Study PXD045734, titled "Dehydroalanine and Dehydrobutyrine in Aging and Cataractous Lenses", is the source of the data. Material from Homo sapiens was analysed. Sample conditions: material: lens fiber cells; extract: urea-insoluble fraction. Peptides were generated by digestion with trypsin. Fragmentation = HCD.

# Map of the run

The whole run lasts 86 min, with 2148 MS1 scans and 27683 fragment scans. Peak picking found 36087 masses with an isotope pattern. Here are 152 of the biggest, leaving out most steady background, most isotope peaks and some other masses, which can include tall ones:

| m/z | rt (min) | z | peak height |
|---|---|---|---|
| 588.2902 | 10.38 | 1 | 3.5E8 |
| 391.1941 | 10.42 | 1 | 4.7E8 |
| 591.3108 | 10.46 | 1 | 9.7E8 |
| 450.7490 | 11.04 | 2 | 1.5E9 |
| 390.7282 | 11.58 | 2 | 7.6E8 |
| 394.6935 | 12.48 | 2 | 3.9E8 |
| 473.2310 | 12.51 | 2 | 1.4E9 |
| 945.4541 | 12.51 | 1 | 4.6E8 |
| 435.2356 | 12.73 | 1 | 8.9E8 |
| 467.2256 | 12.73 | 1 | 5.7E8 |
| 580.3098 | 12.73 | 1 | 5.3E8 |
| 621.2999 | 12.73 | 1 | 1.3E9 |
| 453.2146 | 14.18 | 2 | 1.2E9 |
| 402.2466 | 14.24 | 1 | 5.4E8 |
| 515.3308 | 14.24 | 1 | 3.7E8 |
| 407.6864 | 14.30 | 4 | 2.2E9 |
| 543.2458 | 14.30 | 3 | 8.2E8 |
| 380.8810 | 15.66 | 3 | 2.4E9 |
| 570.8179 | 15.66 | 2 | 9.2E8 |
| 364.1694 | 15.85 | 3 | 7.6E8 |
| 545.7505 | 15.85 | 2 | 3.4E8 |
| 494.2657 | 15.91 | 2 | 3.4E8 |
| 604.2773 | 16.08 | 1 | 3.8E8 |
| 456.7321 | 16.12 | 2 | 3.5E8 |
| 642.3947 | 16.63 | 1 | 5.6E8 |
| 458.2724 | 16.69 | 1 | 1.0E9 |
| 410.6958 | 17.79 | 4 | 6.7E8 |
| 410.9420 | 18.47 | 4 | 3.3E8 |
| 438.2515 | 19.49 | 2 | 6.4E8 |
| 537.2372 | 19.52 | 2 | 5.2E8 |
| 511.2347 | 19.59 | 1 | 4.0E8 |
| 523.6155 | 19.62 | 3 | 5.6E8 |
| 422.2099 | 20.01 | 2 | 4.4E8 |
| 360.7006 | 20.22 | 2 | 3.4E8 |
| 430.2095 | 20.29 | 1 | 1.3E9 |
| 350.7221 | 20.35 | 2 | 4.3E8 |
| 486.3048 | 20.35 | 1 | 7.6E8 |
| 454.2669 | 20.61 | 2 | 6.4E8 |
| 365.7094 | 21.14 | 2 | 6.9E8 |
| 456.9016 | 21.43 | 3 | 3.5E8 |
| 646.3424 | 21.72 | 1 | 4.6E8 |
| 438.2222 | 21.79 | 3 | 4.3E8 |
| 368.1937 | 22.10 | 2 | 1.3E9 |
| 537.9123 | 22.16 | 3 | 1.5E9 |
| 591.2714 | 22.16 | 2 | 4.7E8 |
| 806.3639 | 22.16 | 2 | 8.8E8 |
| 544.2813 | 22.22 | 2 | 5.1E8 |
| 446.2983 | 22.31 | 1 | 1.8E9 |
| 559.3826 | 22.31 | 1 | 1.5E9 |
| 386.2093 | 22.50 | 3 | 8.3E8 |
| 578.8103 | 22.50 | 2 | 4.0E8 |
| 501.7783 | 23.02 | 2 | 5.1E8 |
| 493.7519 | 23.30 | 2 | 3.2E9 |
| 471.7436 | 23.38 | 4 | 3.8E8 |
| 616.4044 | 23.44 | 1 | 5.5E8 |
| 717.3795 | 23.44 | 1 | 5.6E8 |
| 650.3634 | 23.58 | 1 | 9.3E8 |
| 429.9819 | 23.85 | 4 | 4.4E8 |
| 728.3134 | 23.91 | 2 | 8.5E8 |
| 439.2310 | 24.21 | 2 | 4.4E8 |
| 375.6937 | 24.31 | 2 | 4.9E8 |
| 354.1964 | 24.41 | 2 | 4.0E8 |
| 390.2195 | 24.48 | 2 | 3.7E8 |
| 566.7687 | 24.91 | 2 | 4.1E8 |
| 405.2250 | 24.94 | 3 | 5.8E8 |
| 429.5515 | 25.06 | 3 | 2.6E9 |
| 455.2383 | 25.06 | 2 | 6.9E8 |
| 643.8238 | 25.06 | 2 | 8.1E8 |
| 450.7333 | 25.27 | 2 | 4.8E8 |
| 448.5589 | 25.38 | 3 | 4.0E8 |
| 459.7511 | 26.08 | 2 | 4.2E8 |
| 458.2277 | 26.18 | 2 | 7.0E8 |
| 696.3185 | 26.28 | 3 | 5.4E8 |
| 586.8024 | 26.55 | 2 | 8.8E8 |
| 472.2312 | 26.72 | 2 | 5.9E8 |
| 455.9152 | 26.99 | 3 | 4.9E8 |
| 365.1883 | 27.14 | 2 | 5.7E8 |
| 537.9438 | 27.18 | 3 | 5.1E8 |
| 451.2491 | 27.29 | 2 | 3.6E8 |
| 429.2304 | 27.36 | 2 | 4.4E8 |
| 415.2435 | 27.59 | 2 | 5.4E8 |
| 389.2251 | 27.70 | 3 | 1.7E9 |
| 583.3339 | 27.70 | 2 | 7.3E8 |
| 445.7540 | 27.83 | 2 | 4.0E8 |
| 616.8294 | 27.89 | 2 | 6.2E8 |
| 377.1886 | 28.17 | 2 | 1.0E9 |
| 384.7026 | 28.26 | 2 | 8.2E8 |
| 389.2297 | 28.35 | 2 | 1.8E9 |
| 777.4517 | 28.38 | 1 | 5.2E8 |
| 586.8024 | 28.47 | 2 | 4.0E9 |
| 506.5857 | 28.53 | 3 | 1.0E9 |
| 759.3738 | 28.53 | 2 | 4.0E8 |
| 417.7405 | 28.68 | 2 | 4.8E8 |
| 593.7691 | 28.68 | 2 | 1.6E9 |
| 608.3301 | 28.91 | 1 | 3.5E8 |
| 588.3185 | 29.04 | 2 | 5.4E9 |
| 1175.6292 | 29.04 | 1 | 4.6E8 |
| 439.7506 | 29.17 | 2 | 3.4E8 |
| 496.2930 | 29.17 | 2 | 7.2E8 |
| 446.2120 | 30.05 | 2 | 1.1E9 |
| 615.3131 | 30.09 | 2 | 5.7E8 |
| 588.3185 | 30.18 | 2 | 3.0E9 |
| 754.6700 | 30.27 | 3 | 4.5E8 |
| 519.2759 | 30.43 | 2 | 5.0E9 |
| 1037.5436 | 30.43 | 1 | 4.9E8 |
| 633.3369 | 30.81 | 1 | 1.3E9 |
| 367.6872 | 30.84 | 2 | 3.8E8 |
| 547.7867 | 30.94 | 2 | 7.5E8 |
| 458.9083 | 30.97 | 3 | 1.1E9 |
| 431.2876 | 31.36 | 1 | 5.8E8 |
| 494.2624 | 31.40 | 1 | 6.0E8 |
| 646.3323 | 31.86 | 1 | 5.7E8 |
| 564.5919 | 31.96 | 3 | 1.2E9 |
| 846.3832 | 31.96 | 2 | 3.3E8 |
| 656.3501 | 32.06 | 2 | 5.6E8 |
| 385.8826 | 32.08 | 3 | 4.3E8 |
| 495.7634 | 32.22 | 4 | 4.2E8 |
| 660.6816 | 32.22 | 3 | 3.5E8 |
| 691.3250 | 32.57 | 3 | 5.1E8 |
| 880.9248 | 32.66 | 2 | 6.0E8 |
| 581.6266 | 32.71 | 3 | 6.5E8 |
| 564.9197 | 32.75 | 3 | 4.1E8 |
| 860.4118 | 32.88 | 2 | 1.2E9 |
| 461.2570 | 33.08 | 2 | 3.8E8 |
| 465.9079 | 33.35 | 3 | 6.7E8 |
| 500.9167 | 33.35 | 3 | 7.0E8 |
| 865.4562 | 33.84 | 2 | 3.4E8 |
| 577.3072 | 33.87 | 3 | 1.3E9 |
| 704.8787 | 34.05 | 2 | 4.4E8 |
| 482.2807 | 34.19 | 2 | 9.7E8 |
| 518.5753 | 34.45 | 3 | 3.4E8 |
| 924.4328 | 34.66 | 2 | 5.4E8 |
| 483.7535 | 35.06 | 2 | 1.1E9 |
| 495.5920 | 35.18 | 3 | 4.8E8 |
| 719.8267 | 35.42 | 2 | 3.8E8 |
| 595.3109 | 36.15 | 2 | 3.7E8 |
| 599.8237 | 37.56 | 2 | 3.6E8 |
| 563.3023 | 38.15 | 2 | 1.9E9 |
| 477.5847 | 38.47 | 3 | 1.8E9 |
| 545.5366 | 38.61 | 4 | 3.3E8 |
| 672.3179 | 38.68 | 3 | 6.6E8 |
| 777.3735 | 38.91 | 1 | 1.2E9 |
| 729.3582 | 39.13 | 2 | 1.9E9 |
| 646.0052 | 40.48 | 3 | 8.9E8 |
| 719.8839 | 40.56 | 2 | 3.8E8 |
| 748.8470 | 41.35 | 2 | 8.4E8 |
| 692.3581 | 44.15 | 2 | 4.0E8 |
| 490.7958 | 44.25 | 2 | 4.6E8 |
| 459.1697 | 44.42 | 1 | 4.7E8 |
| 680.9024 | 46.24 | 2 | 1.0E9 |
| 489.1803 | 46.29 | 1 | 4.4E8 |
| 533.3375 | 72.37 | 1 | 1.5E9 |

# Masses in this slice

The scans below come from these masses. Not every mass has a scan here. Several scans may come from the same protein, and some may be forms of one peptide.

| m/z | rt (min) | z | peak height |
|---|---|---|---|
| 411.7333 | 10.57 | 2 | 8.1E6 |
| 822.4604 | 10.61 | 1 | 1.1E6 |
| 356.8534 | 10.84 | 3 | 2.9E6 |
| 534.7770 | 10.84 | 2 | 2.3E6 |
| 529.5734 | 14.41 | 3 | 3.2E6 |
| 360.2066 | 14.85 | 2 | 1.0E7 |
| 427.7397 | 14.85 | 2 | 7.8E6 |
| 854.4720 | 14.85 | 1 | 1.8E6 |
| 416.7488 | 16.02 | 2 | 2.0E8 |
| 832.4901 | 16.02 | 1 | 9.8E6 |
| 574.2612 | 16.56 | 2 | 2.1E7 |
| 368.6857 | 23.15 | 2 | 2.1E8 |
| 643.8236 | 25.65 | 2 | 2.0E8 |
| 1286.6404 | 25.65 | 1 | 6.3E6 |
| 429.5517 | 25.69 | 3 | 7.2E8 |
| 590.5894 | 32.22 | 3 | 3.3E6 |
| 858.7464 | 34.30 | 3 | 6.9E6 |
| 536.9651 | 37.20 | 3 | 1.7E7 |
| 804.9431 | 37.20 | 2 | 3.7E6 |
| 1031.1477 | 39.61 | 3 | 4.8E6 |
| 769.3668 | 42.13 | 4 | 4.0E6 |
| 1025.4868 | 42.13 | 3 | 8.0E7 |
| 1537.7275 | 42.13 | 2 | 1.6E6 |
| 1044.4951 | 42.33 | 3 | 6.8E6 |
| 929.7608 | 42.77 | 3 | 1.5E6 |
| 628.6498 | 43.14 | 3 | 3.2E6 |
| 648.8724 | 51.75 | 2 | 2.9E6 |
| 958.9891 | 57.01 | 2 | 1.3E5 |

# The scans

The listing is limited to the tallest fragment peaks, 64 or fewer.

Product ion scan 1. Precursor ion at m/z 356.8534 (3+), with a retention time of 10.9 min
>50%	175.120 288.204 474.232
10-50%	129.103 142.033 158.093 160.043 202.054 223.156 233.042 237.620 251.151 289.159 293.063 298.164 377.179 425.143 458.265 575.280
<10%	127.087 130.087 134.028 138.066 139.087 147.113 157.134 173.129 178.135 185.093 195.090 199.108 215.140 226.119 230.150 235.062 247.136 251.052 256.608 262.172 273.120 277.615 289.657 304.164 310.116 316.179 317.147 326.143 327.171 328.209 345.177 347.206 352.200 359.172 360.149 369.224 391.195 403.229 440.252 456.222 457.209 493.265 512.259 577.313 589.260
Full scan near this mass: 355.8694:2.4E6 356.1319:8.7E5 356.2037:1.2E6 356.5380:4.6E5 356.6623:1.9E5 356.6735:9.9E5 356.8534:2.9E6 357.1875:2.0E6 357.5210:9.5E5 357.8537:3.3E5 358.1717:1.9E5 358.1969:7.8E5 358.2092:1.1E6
Fragment ions:
- 175.120: y1 +R
- 377.179: y3 +SD
- 474.232: y4 +P
- 237.620: y4^2+
- 589.260: y5 +D
- 251.151: b2 +HI
- 352.200: b3 +T
- 298.164: b5^2+ +KD
- 158.093: y1-17
- 273.120: y2-17
- 359.172: y3-18
- 360.149: y3-17
- 456.222: y4-18
- 457.209: y4-17
- 577.313: b5-18
- 289.159: b5-18^2+
- 223.156: a2
- 185.093: int PS
- 215.140: int IT
- 230.150: int TK
- 345.177: int TKD
- 458.265: int ITKD
Call: HITKDPSDR (prob. 0.99)

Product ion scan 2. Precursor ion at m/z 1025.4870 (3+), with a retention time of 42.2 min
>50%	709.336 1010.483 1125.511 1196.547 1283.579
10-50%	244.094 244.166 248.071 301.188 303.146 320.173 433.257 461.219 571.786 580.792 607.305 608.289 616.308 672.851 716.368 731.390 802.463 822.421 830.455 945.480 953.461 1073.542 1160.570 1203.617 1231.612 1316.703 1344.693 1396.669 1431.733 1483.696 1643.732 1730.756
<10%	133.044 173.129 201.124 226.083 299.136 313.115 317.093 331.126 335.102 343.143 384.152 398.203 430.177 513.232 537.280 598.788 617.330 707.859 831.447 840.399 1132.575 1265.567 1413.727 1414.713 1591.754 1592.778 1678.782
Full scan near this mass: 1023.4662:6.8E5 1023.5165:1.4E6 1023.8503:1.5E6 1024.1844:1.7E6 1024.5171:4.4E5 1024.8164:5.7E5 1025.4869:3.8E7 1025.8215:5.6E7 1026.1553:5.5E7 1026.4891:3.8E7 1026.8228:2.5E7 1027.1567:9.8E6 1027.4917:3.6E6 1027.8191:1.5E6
Fragment ions:
- 244.166: y2 +PK
- 301.188: y3 +G
- 461.219: y4 +C(cam)
- 608.289: y5 +F
- 709.336: y6 +T
- 822.421: y7 +L
- 953.461: y8 +M
- 1010.483: y9 +G
- 1125.511: y10 +D
- 1196.547: y11 +A
- 1283.579: y12 +S
- 1396.669: y13 +L
- 1483.696: y14 +S
- 1643.732: y15 +C(cam)
- 1730.756: y16 +S
- 320.173: b2 +YR
- 433.257: b3 +L
- 731.390: b6 +PSN
- 830.455: b7 +V
- 945.480: b8 +D
- 1073.542: b9 +Q
- 537.280: b9^2+
- 1160.570: b10 +S
- 580.792: b10^2+
- 1231.612: b11 +A
- 616.308: b11^2+
- 1344.693: b12 +L
- 672.851: b12^2+
- 1431.733: b13 +S
- 716.368: b13^2+
- 1591.754: b14 +C(cam)
- 1678.782: b15 +S
- 1265.567: y12-18
- 303.146: b2-17
- 571.786: b10-18^2+
- 607.305: b11-18^2+
- 1413.727: b13-18
- 1414.713: b13-17
- 707.859: b13-17^2+
- 802.463: a7
- 1132.575: a10
- 1203.617: a11
- 1316.703: a12
- 173.129: int LS-28
- 201.124: int LS
- 244.094: int DQ
- 248.071: int SC(cam)
- 299.136: int PSN
- 313.115: int DQS-18
- 317.093: int SC(cam)S-18
- 331.126: int DQS
- 335.102: int SC(cam)S
- 398.203: int PSNV
- 513.232: int PSNVD
- 133.044: Imm-C(cam)
Call: YRLPSNVDQSALSC(cam)SLSADGMLTFC(cam)GPK (prob. 0.99)

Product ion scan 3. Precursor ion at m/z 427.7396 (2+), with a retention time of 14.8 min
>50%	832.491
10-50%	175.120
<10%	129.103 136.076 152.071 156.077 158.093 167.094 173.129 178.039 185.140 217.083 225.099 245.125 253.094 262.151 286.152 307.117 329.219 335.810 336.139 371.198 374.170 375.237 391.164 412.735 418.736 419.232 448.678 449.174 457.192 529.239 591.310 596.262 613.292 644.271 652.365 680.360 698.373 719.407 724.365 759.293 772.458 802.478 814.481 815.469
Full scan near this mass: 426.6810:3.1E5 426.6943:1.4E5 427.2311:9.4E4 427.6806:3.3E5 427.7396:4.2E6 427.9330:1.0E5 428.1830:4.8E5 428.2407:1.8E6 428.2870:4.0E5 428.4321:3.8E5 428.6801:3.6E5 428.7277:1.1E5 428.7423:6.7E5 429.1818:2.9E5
Fragment ions:
- 175.120: y1 +R
- 613.292: y5
- 371.198: y6^2+ +K
- 329.219: b3 +LKS
- 680.360: b6 +ISE(na)
- 158.093: y1-17
- 596.262: y5-17
- 724.365: y6-17
- 652.365: a6
- 418.736: precursor-18^2+
Call: LKSISER with a sodium ion in place of a proton (+21.982 Da); the site is not settled (prob. 0.90)

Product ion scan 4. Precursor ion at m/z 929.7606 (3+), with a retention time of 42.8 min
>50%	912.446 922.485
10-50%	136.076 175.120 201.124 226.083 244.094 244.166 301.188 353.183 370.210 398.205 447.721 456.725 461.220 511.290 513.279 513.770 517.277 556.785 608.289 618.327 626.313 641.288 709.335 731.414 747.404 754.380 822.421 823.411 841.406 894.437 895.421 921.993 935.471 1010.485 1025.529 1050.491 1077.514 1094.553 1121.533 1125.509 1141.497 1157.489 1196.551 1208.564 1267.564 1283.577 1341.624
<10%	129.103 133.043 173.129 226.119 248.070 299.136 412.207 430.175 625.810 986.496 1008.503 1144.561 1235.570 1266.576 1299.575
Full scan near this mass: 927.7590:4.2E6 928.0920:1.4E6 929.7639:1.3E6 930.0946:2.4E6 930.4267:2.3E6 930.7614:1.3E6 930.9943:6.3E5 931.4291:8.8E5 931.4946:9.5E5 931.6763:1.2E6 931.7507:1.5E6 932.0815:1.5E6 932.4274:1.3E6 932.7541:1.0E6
Fragment ions: -
Call: none found

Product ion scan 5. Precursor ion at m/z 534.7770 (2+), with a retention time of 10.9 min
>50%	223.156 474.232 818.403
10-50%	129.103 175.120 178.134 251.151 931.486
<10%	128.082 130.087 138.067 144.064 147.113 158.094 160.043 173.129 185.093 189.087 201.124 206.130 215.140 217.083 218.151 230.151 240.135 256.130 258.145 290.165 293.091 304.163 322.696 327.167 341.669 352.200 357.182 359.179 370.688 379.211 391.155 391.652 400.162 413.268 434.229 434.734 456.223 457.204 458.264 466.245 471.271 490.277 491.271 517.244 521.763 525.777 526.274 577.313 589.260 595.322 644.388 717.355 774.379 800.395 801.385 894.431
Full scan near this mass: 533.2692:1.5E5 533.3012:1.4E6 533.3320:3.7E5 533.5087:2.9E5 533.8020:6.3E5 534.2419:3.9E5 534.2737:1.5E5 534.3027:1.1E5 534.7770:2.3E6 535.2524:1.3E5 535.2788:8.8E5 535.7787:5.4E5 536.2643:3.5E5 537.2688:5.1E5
Same neutral mass as scan 1, in a different charge state and at about the same time. The peaks in common include that scan's b2, b3, y1, y4 and y5.
Fragment ions:
- 175.120: y1 +R
- 474.232: y4 +PSD
- 589.260: y5 +D
- 717.355: y6 +K
- 359.179: y6^2+
- 818.403: y7 +T
- 931.486: y8 +I
- 466.245: y8^2+
- 251.151: b2 +HI
- 352.200: b3 +T
- 595.322: b5 +KD
- 894.431: b8 +PSD
- 158.094: y1-17
- 456.223: y4-18
- 457.204: y4-17
- 800.395: y7-18
- 577.313: b5-18
- 223.156: a2
- 525.777: precursor-18^2+
- 185.093: int PS
- 215.140: int IT
- 230.151: int TK
- 458.264: int ITKD
- 526.274: precursor-18^2+ M+1
Call: HITKDPSDR (prob. 0.99)

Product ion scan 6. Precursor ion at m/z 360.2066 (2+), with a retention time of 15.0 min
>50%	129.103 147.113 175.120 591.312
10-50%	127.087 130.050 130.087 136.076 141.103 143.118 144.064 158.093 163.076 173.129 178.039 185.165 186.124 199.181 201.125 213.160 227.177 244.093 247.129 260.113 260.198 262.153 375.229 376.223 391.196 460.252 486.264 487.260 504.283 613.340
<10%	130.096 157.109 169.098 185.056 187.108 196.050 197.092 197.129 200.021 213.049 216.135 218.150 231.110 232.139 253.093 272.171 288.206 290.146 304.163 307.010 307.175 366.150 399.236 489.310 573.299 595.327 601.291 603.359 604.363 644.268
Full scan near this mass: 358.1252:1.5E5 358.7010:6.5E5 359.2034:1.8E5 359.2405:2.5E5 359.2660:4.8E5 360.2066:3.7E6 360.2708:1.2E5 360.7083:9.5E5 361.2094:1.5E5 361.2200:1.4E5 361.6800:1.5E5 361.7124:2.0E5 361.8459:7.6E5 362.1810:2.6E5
Fragment ions:
- 147.113: y1 +K
- 218.150: y2 +A
- 376.223: y4 +AS
- 504.283: y5 +Q
- 591.312: y6 +S
- 216.135: b2 +KS
- 573.299: b6
- 129.103: y1-18
- 130.087: y1-17
- 201.125: y2-17
- 486.264: y5-18
- 487.260: y5-17
Call: KSQASAK (prob. 0.98)

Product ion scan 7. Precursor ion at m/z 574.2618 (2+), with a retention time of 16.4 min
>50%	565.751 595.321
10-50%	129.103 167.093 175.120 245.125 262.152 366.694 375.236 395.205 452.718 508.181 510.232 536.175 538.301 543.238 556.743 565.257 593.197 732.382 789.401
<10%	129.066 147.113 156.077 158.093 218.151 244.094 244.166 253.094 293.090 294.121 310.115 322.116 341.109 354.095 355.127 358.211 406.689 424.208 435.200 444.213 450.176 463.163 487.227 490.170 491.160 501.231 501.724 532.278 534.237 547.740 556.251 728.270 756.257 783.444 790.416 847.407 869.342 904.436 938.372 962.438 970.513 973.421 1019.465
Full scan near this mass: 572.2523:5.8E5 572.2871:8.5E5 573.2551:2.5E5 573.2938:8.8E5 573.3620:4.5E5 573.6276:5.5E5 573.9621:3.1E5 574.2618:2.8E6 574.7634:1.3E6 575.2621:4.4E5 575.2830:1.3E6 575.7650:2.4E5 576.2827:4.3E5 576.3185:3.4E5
Fragment ions:
- 175.120: y1 +R
- 262.152: y2 +S
- 375.236: y3 +I
- 538.301: y4 +Y
- 595.321: y5 +G
- 789.401: y6 +H(cam)
- 395.205: y6^2+
- 904.436: y7 +D
- 452.718: y7^2+
- 1019.465: y8 +D
- 510.232: y8^2+
- 244.094: b2 +QD
- 158.093: y1-17
- 245.125: y2-17
- 358.211: y3-17
- 501.231: y8-18^2+
- 501.724: y8-17^2+
- 341.109: b3-18
- 536.175: b4-17
- 593.197: b5-17
- 756.257: b6-17
- 869.342: b7-17
- 565.257: precursor-18^2+
- 565.751: precursor-17^2+
- 310.115: int DH(cam)
Call: QDDH(cam)GYISR (prob. 0.70); else something unlisted (prob. 0.30)

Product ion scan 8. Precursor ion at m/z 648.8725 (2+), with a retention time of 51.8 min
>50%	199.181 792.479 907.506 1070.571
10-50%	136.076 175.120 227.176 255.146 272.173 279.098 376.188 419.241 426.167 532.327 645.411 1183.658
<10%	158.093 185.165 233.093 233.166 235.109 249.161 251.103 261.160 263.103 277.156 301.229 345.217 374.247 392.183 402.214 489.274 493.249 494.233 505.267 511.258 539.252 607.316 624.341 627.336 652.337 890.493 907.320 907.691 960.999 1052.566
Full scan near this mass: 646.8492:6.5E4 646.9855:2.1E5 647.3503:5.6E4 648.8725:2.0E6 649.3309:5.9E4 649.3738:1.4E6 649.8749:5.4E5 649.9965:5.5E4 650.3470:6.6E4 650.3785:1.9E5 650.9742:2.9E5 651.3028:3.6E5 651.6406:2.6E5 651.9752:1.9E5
Fragment ions:
- 175.120: y1 +R
- 272.173: y2 +P
- 419.241: y3 +F
- 532.327: y4 +L
- 645.411: y5 +L
- 792.479: y6 +F
- 907.506: y7 +D
- 1070.571: y8 +Y
- 1183.658: y9 +L
- 227.176: b2 +LL
- 505.267: b4 +YD
- 652.337: b5 +F
- 158.093: y1-17
- 255.146: y2-17
- 402.214: y3-17
- 1052.566: y8-18
- 199.181: a2
- 624.341: a5
- 233.166: int FL-28
- 235.109: int DF-28
- 249.161: int LY-28
- 251.103: int YD-28
- 261.160: int FL
- 263.103: int DF
- 277.156: int LY
- 279.098: int YD
- 374.247: int FLL
- 376.188: int DFL
- 392.183: int LYD
- 426.167: int YDF
- 489.274: int DFLL
- 539.252: int LYDF
- 136.076: Imm-Y
Call: LLYDFLLFPR (prob. 0.99)

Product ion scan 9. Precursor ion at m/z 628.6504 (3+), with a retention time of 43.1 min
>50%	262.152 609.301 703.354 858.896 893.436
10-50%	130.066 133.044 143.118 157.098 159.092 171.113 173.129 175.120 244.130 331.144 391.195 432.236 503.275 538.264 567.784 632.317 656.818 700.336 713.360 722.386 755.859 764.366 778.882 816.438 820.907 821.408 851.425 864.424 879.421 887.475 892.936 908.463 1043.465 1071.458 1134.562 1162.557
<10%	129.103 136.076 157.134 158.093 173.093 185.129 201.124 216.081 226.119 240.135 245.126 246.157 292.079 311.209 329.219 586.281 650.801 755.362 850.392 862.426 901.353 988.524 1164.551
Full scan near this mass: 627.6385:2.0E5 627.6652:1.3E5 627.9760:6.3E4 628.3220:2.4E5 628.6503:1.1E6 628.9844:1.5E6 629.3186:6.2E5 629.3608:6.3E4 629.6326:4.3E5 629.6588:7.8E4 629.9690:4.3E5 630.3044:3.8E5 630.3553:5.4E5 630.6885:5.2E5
Fragment ions:
- 175.120: y1 +R
- 262.152: y2 +S
- 391.195: y3 +E
- 538.264: y4 +F
- 609.301: y5 +A
- 722.386: y6 +L
- 908.463: y7 +W
- 650.801: y11^2+
- 700.336: y12^2+ +V
- 764.366: y13^2+ +Q
- 820.907: y14^2+ +I
- 864.424: y15^2+ +S
- 892.936: y16^2+ +G
- 157.098: b2 +VG
- 244.130: b3 +S
- 879.421: b9
- 1162.557: b11 +PW
- 158.093: y1-17
- 245.126: y2-17
- 755.362: y13-18^2+
- 755.859: y13-17^2+
- 226.119: b3-18
- 129.103: a2
- 851.425: a9
- 1134.562: a11
- 157.134: int LA-28
- 173.129: int SI-28
- 185.129: int LA
- 201.124: int SI
- 159.092: Imm-W
- 821.408: y14^2+ M+1
- 893.436: y16^2+ M+1
Call: VGSIQVESGPWLAFESR with a sodium ion in place of a proton (+21.982 Da) (unlocalised) (prob. 0.90)

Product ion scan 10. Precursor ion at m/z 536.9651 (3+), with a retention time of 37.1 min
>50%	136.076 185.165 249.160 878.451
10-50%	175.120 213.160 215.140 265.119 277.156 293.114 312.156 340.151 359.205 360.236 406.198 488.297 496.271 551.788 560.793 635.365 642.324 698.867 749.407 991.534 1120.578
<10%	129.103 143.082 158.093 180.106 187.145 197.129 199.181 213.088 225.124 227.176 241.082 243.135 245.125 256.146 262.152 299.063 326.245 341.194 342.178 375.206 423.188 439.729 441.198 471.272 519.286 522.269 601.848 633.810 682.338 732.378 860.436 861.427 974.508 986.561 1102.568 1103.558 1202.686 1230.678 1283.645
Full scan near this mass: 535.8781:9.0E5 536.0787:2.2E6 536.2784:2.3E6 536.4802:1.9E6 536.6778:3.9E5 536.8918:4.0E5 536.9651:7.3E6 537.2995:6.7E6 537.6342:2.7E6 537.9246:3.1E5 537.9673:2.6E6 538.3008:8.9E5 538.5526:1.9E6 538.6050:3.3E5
Fragment ions:
- 175.120: y1 +R
- 360.236: y3 +GK
- 488.297: y4 +Q
- 635.365: y5 +F
- 749.407: y6 +N
- 375.206: y6^2+
- 878.451: y7 +E
- 439.729: y7^2+
- 991.534: y8 +L
- 496.271: y8^2+
- 1120.578: y9 +E
- 560.793: y9^2+
- 1283.645: y10 +Y
- 642.324: y10^2+
- 698.867: y11^2+ +L
- 213.160: b2 +VI
- 326.245: b3 +L
- 158.093: y1-17
- 471.272: y4-17
- 732.378: y6-17
- 860.436: y7-18
- 861.427: y7-17
- 1102.568: y9-18
- 551.788: y9-18^2+
- 633.810: y10-17^2+
- 185.165: a2
- 199.181: int IL-28
- 215.140: int EL-28
- 225.124: int EL-18
- 227.176: int IL
- 243.135: int EL
- 249.160: int LY-28
- 265.119: int YE-28
- 277.156: int LY
- 293.114: int YE
- 406.198: int LYE
- 519.286: int ILYE
- 136.076: Imm-Y
Call: VILYELENFQGKR (prob. 0.99)

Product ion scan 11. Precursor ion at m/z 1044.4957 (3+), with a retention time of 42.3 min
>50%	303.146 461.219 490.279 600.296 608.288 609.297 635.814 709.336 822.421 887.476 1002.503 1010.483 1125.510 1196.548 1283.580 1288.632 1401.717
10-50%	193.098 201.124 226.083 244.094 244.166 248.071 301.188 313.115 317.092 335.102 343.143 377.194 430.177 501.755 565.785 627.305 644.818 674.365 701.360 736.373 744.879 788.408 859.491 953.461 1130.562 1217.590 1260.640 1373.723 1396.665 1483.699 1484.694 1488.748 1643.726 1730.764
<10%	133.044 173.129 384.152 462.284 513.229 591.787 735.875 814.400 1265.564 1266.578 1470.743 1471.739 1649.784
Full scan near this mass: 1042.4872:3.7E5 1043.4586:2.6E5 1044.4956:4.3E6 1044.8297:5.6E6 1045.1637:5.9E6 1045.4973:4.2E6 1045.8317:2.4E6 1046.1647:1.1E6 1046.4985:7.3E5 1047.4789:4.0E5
Relative to scan 2, the neutral mass is about 57.03 Da heavier. The peaks in common include scan 2's y9, y10, y11, y12, y13, y14, y15 and y16. Moved by the same mass: that scan's b2 to 377.194, b3 to 490.279, b6 to 788.408, b7 to 887.476, b8 to 1002.503.
Fragment ions:
- 244.166: y2 +PK
- 301.188: y3 +G
- 461.219: y4 +C(cam)
- 608.288: y5 +F
- 709.336: y6 +T
- 822.421: y7 +L
- 953.461: y8 +M
- 1010.483: y9 +G
- 1125.510: y10 +D
- 1196.548: y11 +A
- 1283.580: y12 +S
- 1396.665: y13 +L
- 1483.699: y14 +S
- 1643.726: y15 +C(cam)
- 1730.764: y16 +S
- 377.194: b2 +(cam)-YR
- 490.279: b3 +L
- 674.365: b5 +PS
- 788.408: b6 +N
- 887.476: b7 +V
- 1002.503: b8 +D
- 501.755: b8^2+
- 1130.562: b9 +Q
- 565.785: b9^2+
- 1217.590: b10 +S
- 609.297: b10^2+
- 1288.632: b11 +A
- 644.818: b11^2+
- 1401.717: b12 +L
- 701.360: b12^2+
- 1488.748: b13 +S
- 744.879: b13^2+
- 1265.564: y12-18
- 600.296: b10-18^2+
- 635.814: b11-18^2+
- 1470.743: b13-18
- 735.875: b13-18^2+
- 193.098: a1
- 462.284: a3
- 1260.640: a11
- 1373.723: a12
- 173.129: int LS-28
- 201.124: int LS
- 244.094: int DQ
- 248.071: int SC(cam)
- 317.092: int SC(cam)S-18
- 335.102: int SC(cam)S
- 513.229: int PSNVD
- 133.044: Imm-C(cam)
- 736.373: b13-18^2+ M+1
- 1266.578: y12-18 M+1
- 1471.739: b13-18 M+1
- 1484.694: y14 M+1
Call: (cam)-YRLPSNVDQSALSC(cam)SLSADGMLTFC(cam)GPK (prob. 0.70); else something unlisted (prob. 0.30)

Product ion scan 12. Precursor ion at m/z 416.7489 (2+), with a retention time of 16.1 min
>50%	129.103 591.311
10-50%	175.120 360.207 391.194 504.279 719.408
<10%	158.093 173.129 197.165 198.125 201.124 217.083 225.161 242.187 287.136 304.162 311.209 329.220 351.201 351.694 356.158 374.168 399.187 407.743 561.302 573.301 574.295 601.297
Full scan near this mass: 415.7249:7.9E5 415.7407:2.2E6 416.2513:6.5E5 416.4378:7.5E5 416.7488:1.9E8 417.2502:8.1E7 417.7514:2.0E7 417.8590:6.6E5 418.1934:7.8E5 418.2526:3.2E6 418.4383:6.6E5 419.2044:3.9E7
Relative to scan 3, the neutral mass is about 21.98 Da lighter. Recurring here: that scan's b3 and y1. Moved by the same mass, divided by the ion's charge: that scan's y5 to 591.311, y6^2+ to 360.207.
Fragment ions:
- 175.120: y1 +R
- 304.162: y2 +E
- 391.194: y3 +S
- 504.279: y4 +I
- 591.311: y5 +S
- 719.408: y6 +K
- 360.207: y6^2+
- 242.187: b2 +LK
- 329.220: b3 +S
- 158.093: y1-17
- 287.136: y2-17
- 374.168: y3-17
- 573.301: y5-18
- 351.201: y6-18^2+
- 351.694: y6-17^2+
- 225.161: b2-17
- 311.209: b3-18
- 407.743: precursor-18^2+
- 173.129: int SI-28
- 201.124: int SI
- 217.083: int SE
Call: LKSISER (prob. 0.99)

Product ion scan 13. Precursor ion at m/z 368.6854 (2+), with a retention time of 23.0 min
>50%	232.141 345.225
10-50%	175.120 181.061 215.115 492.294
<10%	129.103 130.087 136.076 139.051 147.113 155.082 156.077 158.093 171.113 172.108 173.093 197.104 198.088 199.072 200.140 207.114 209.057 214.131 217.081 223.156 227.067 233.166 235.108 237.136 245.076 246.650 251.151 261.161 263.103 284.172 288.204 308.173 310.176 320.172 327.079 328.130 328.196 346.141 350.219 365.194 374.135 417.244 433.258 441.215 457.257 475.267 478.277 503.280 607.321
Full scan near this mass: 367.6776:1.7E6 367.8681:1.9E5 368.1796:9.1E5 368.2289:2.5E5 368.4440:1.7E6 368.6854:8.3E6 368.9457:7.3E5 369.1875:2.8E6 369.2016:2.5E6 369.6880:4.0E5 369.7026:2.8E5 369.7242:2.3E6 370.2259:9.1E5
Fragment ions: -
Call: no reliable match

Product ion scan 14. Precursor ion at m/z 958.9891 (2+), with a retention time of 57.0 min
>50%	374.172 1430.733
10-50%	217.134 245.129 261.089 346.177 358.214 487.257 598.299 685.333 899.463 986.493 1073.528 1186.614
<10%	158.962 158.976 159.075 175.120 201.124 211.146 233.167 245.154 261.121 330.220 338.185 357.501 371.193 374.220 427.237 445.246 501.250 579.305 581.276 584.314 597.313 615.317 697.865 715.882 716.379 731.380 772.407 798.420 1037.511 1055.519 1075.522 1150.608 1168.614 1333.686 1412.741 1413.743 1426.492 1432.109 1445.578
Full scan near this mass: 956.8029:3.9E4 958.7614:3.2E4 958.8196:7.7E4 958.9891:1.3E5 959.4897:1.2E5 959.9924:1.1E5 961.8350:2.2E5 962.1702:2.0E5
Fragment ions:
- 175.120: y1 +R
- 487.257: y5
- 731.380: y7 +R(cit)S
- 899.463: y9 +PA
- 986.493: y10 +S
- 1073.528: y11 +S
- 201.124: b2 +SL
- 1186.614: b13
- 1430.733: b15 +R(cit)S
- 1055.519: y11-18
- 1168.614: y12-18
- 159.075: int SA
- 211.146: int PL
Call: SLSSSATPLSSPAR(cit)SGPSAR (prob. 0.40); else something unlisted (prob. 0.60)

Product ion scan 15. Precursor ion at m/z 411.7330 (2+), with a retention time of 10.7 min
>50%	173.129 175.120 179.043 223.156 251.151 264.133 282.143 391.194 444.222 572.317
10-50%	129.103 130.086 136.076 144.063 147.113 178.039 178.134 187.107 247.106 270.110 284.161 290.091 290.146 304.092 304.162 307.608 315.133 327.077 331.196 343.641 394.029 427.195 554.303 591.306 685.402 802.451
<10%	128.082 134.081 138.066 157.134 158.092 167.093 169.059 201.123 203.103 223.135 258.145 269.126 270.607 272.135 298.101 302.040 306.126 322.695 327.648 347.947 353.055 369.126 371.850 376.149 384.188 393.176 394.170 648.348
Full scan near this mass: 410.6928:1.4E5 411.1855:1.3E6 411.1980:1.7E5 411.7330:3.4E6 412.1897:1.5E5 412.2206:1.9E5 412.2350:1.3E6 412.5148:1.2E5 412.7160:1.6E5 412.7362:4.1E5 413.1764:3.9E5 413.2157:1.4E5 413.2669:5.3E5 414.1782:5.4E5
Fragment ions:
- 175.120: y1 +R
- 290.146: y2 +D
- 444.222: y4 +PG
- 572.317: y5 +K
- 685.402: y6 +L
- 251.151: b2 +HL
- 648.348: b6
- 158.092: y1-17
- 272.135: y2-18
- 427.195: y4-17
- 554.303: y5-18
- 223.156: a2
- 270.110: int PGD
Call: HLKPGDR (prob. 0.99)

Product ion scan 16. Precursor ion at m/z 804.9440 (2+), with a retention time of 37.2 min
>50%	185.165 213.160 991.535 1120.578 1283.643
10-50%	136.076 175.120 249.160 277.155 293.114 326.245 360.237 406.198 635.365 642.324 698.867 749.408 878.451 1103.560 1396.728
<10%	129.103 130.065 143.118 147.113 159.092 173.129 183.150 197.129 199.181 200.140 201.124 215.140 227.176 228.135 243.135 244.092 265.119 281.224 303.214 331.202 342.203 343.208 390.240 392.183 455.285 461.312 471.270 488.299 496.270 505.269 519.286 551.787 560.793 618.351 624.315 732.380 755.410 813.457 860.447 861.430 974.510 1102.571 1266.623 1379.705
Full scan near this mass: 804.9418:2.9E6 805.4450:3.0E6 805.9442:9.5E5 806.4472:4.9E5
Same neutral mass as scan 10, at another charge and at about the same time. Shared peaks include scan 10's y7, y8, y8^2+, y9, y9^2+, y10, y10^2+ and y11^2+.
Fragment ions:
- 175.120: y1 +R
- 303.214: y2 +K
- 360.237: y3 +G
- 488.299: y4 +Q
- 635.365: y5 +F
- 749.408: y6 +N
- 878.451: y7 +E
- 991.535: y8 +L
- 496.270: y8^2+
- 1120.578: y9 +E
- 560.793: y9^2+
- 1283.643: y10 +Y
- 642.324: y10^2+
- 1396.728: y11 +L
- 698.867: y11^2+
- 755.410: y12^2+ +I
- 213.160: b2 +VI
- 326.245: b3 +L
- 618.351: b5 +YE
- 343.208: y3-17
- 471.270: y4-17
- 732.380: y6-17
- 860.447: y7-18
- 861.430: y7-17
- 1102.571: y9-18
- 551.787: y9-18^2+
- 1266.623: y10-17
- 1379.705: y11-17
- 185.165: a2
- 199.181: int IL-28
- 215.140: int EL-28
- 227.176: int IL
- 243.135: int EL
- 244.092: int EN
- 249.160: int LY-28
- 265.119: int YE-28
- 277.155: int LY
- 293.114: int YE
- 390.240: int ILY
- 406.198: int LYE
- 519.286: int ILYE
- 136.076: Imm-Y
Call: VILYELENFQGKR (prob. 0.99)

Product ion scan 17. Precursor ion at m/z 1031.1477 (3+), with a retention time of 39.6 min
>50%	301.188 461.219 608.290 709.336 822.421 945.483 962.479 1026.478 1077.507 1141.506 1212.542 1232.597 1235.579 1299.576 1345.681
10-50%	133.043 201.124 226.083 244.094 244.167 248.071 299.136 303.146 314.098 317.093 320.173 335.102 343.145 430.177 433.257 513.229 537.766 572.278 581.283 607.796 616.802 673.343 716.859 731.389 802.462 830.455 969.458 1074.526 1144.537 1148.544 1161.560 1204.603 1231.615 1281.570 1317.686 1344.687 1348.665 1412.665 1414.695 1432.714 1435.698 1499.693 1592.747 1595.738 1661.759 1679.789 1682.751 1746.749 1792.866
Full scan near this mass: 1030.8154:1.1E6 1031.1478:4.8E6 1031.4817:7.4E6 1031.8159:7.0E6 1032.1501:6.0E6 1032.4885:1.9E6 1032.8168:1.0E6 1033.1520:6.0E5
Compared with scan 2, this peptide measures about 16.98 Da heavier. The peaks in common include scan 2's b7, b8, y2, y3, y4, y5, y6 and y7.
Fragment ions:
- 244.167: y2 +PK
- 301.188: y3 +G
- 461.219: y4 +C(cam)
- 608.290: y5 +F
- 709.336: y6 +T
- 822.421: y7 +L
- 969.458: y8 +M(ox)
- 1026.478: y9 +G
- 1141.506: y10 +D
- 1212.542: y11 +A
- 1299.576: y12 +S
- 1412.665: y13 +L
- 1499.693: y14 +S
- 1746.749: y16 +SC(cam)
- 1281.570: y24^2+
- 320.173: b2 +YR
- 433.257: b3 +L
- 731.389: b6 +PSN
- 830.455: b7 +V
- 945.483: b8 +D
- 1074.526: b9 +Q(deam)
- 537.766: b9^2+
- 1161.560: b10 +S
- 581.283: b10^2+
- 1232.597: b11 +A
- 616.802: b11^2+
- 1345.681: b12 +L
- 673.343: b12^2+
- 1432.714: b13 +S
- 716.859: b13^2+
- 1592.747: b14 +C(cam)
- 1679.789: b15 +S
- 1792.866: b16 +L
- 962.479: y9-64
- 1077.507: y10-64
- 1148.544: y11-64
- 1235.579: y12-64
- 1348.665: y13-64
- 1435.698: y14-64
- 1682.751: y16-64
- 303.146: b2-17
- 1144.537: b10-17
- 572.278: b10-18^2+
- 607.796: b11-18^2+
- 1414.695: b13-18
- 1661.759: b15-18
- 802.462: a7
- 1204.603: a11
- 1317.686: a12
- 201.124: int LS
- 244.094: int ADG
- 248.071: int SC(cam)
- 299.136: int PSN
- 317.093: int SC(cam)S-18
- 335.102: int SC(cam)S
- 513.229: int PSNVD
- 133.043: Imm-C(cam)
Call: YRLPSNVDQ(deam)SALSC(cam)SLSADGM(ox)LTFC(cam)GPK (prob. 0.99)

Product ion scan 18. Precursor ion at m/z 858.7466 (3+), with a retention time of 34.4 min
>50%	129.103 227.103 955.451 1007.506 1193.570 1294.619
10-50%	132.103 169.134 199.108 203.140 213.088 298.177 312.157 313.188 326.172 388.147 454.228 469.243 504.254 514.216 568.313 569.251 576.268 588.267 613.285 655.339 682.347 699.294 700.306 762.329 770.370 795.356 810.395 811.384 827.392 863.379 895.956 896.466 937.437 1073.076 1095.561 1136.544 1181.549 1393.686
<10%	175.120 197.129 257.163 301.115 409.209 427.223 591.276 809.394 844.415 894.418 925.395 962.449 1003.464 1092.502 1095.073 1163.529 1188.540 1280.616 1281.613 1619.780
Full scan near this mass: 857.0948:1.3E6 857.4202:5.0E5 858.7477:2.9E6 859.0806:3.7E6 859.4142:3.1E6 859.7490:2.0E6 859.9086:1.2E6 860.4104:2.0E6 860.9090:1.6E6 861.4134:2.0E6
Fragment ions:
- 132.103: y1 +L
- 203.140: y2 +A
- 257.163: b3 +GAK
- 469.243: b5 +PD
- 568.313: b6 +V
- 655.339: b7 +S
- 313.188: y3-18
- 795.356: y7-17
- 894.418: y8-17
- 937.437: b10-17
- 1163.529: b12-17
Call: GAKPDVSNGQPEVTGEPVELNTQAL, carrying an aluminium ion in place of three protons (+23.958 Da) at an undetermined site (prob. 0.40); else something unlisted (prob. 0.60)

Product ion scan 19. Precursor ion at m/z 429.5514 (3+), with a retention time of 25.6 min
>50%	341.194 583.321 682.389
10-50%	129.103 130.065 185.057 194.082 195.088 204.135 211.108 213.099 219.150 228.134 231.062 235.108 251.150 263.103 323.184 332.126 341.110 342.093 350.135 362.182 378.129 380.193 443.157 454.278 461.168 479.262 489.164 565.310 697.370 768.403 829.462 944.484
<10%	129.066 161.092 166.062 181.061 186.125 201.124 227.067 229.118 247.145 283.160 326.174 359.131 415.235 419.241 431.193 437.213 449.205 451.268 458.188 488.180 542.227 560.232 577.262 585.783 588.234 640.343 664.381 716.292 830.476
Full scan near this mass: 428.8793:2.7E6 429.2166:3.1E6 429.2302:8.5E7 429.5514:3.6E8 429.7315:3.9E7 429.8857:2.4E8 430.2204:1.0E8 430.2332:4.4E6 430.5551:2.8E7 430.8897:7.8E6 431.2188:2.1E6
Fragment ions:
- 204.135: y2 +GK
- 341.194: y3 +H
- 454.278: y4 +I
- 583.321: y5 +E
- 682.389: y6 +V
- 829.462: y7 +F
- 415.235: y7^2+
- 944.484: y8 +D
- 228.134: b2 +VQ
- 458.188: b4 +DD
- 129.103: y1-18
- 186.125: y2-18
- 323.184: y3-18
- 565.310: y5-18
- 283.160: y5-18^2+
- 664.381: y6-18
- 211.108: b2-17
- 588.234: b5-17
- 195.088: int HG
- 201.124: int VE-28
- 219.150: int FV-28
- 229.118: int VE
- 231.062: int DD
- 235.108: int DF-28
- 247.145: int FV
- 251.150: int IH
- 263.103: int DF
- 362.182: int EIH-18
- 378.129: int DDF
- 380.193: int EIH
- 437.213: int EIHG
- 479.262: int VEIH
Call: VQDDFVEIHGK (prob. 0.99)

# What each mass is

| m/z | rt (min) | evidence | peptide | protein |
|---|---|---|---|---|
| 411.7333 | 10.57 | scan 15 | HLKPGDR | SORD |
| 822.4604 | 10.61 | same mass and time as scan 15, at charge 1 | HLKPGDR | SORD |
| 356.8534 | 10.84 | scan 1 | HITKDPSDR | CYB5R2 |
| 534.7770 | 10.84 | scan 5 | HITKDPSDR | CYB5R2 |
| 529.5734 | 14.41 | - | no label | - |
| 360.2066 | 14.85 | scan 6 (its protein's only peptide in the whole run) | KSQASAK | CEMIP2 (rests on one peptide) |
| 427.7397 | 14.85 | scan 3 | LKSISER plus a sodium ion in place of a proton (+21.982 Da), site not determined | MIP |
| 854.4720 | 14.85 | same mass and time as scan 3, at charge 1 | LKSISER + a sodium ion in place of a proton (+21.982 Da) (site open) | MIP |
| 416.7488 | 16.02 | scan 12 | LKSISER | MIP |
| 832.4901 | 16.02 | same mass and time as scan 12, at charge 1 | LKSISER | MIP |
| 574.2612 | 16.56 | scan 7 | QDDH(cam)GYISR (uncertain) | CRYAA, if the peptide is right |
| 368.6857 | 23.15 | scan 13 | no label | - |
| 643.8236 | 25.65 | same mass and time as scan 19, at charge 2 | VQDDFVEIHGK | CRYAA |
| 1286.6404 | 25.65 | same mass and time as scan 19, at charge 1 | VQDDFVEIHGK | CRYAA |
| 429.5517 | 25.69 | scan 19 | VQDDFVEIHGK | CRYAA |
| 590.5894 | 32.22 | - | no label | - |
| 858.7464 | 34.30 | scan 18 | GAKPDVSNGQPEVTGEPVELNTQAL with an aluminium ion in place of three protons (+23.958 Da) (unlocalised) (only a guess) | MIP, if the peptide is right |
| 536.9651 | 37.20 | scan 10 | VILYELENFQGKR | CRYBB3 |
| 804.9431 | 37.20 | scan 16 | VILYELENFQGKR | CRYBB3 |
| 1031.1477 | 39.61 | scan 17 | YRLPSNVDQ(deam)SALSC(cam)SLSADGM(ox)LTFC(cam)GPK | CRYAA |
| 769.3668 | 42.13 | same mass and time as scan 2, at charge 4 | YRLPSNVDQSALSC(cam)SLSADGMLTFC(cam)GPK | CRYAA |
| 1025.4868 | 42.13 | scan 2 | YRLPSNVDQSALSC(cam)SLSADGMLTFC(cam)GPK | CRYAA |
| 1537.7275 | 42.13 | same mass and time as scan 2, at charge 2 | YRLPSNVDQSALSC(cam)SLSADGMLTFC(cam)GPK | CRYAA |
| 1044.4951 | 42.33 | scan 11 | (cam)-YRLPSNVDQSALSC(cam)SLSADGMLTFC(cam)GPK (uncertain) | CRYAA, if the peptide is right |
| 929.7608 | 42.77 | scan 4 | no label | - |
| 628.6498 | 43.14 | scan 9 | VGSIQVESGPWLAFESR with a sodium ion in place of a proton (+21.982 Da) (unlocalised) | CRYBB3 |
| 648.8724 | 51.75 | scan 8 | LLYDFLLFPR | MIP |
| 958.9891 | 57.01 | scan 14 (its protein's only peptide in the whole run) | SLSSSATPLSSPAR(cit)SGPSAR (only a guess) | PRR36, if the peptide is right (rests on one peptide) |

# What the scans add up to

- Scans 2, 17 and 19: 2 peptides of Alpha-crystallin A chain (CRYAA, P02489). These scans cover residues 89-99 and 118-145 of its 173 residues. Scans 7 and 11 may belong here too.
- Scans 3, 8 and 12: 2 peptides of Lens fiber major intrinsic protein (MIP, P30301). These scans cover residues 217-233 of its 263 residues. Scan 18 may belong here too.
- Scans 9, 10 and 16: 2 peptides of Beta-crystallin B3 (CRYBB3, P26998). These scans cover residues 26-38 and 56-72 of its 211 residues.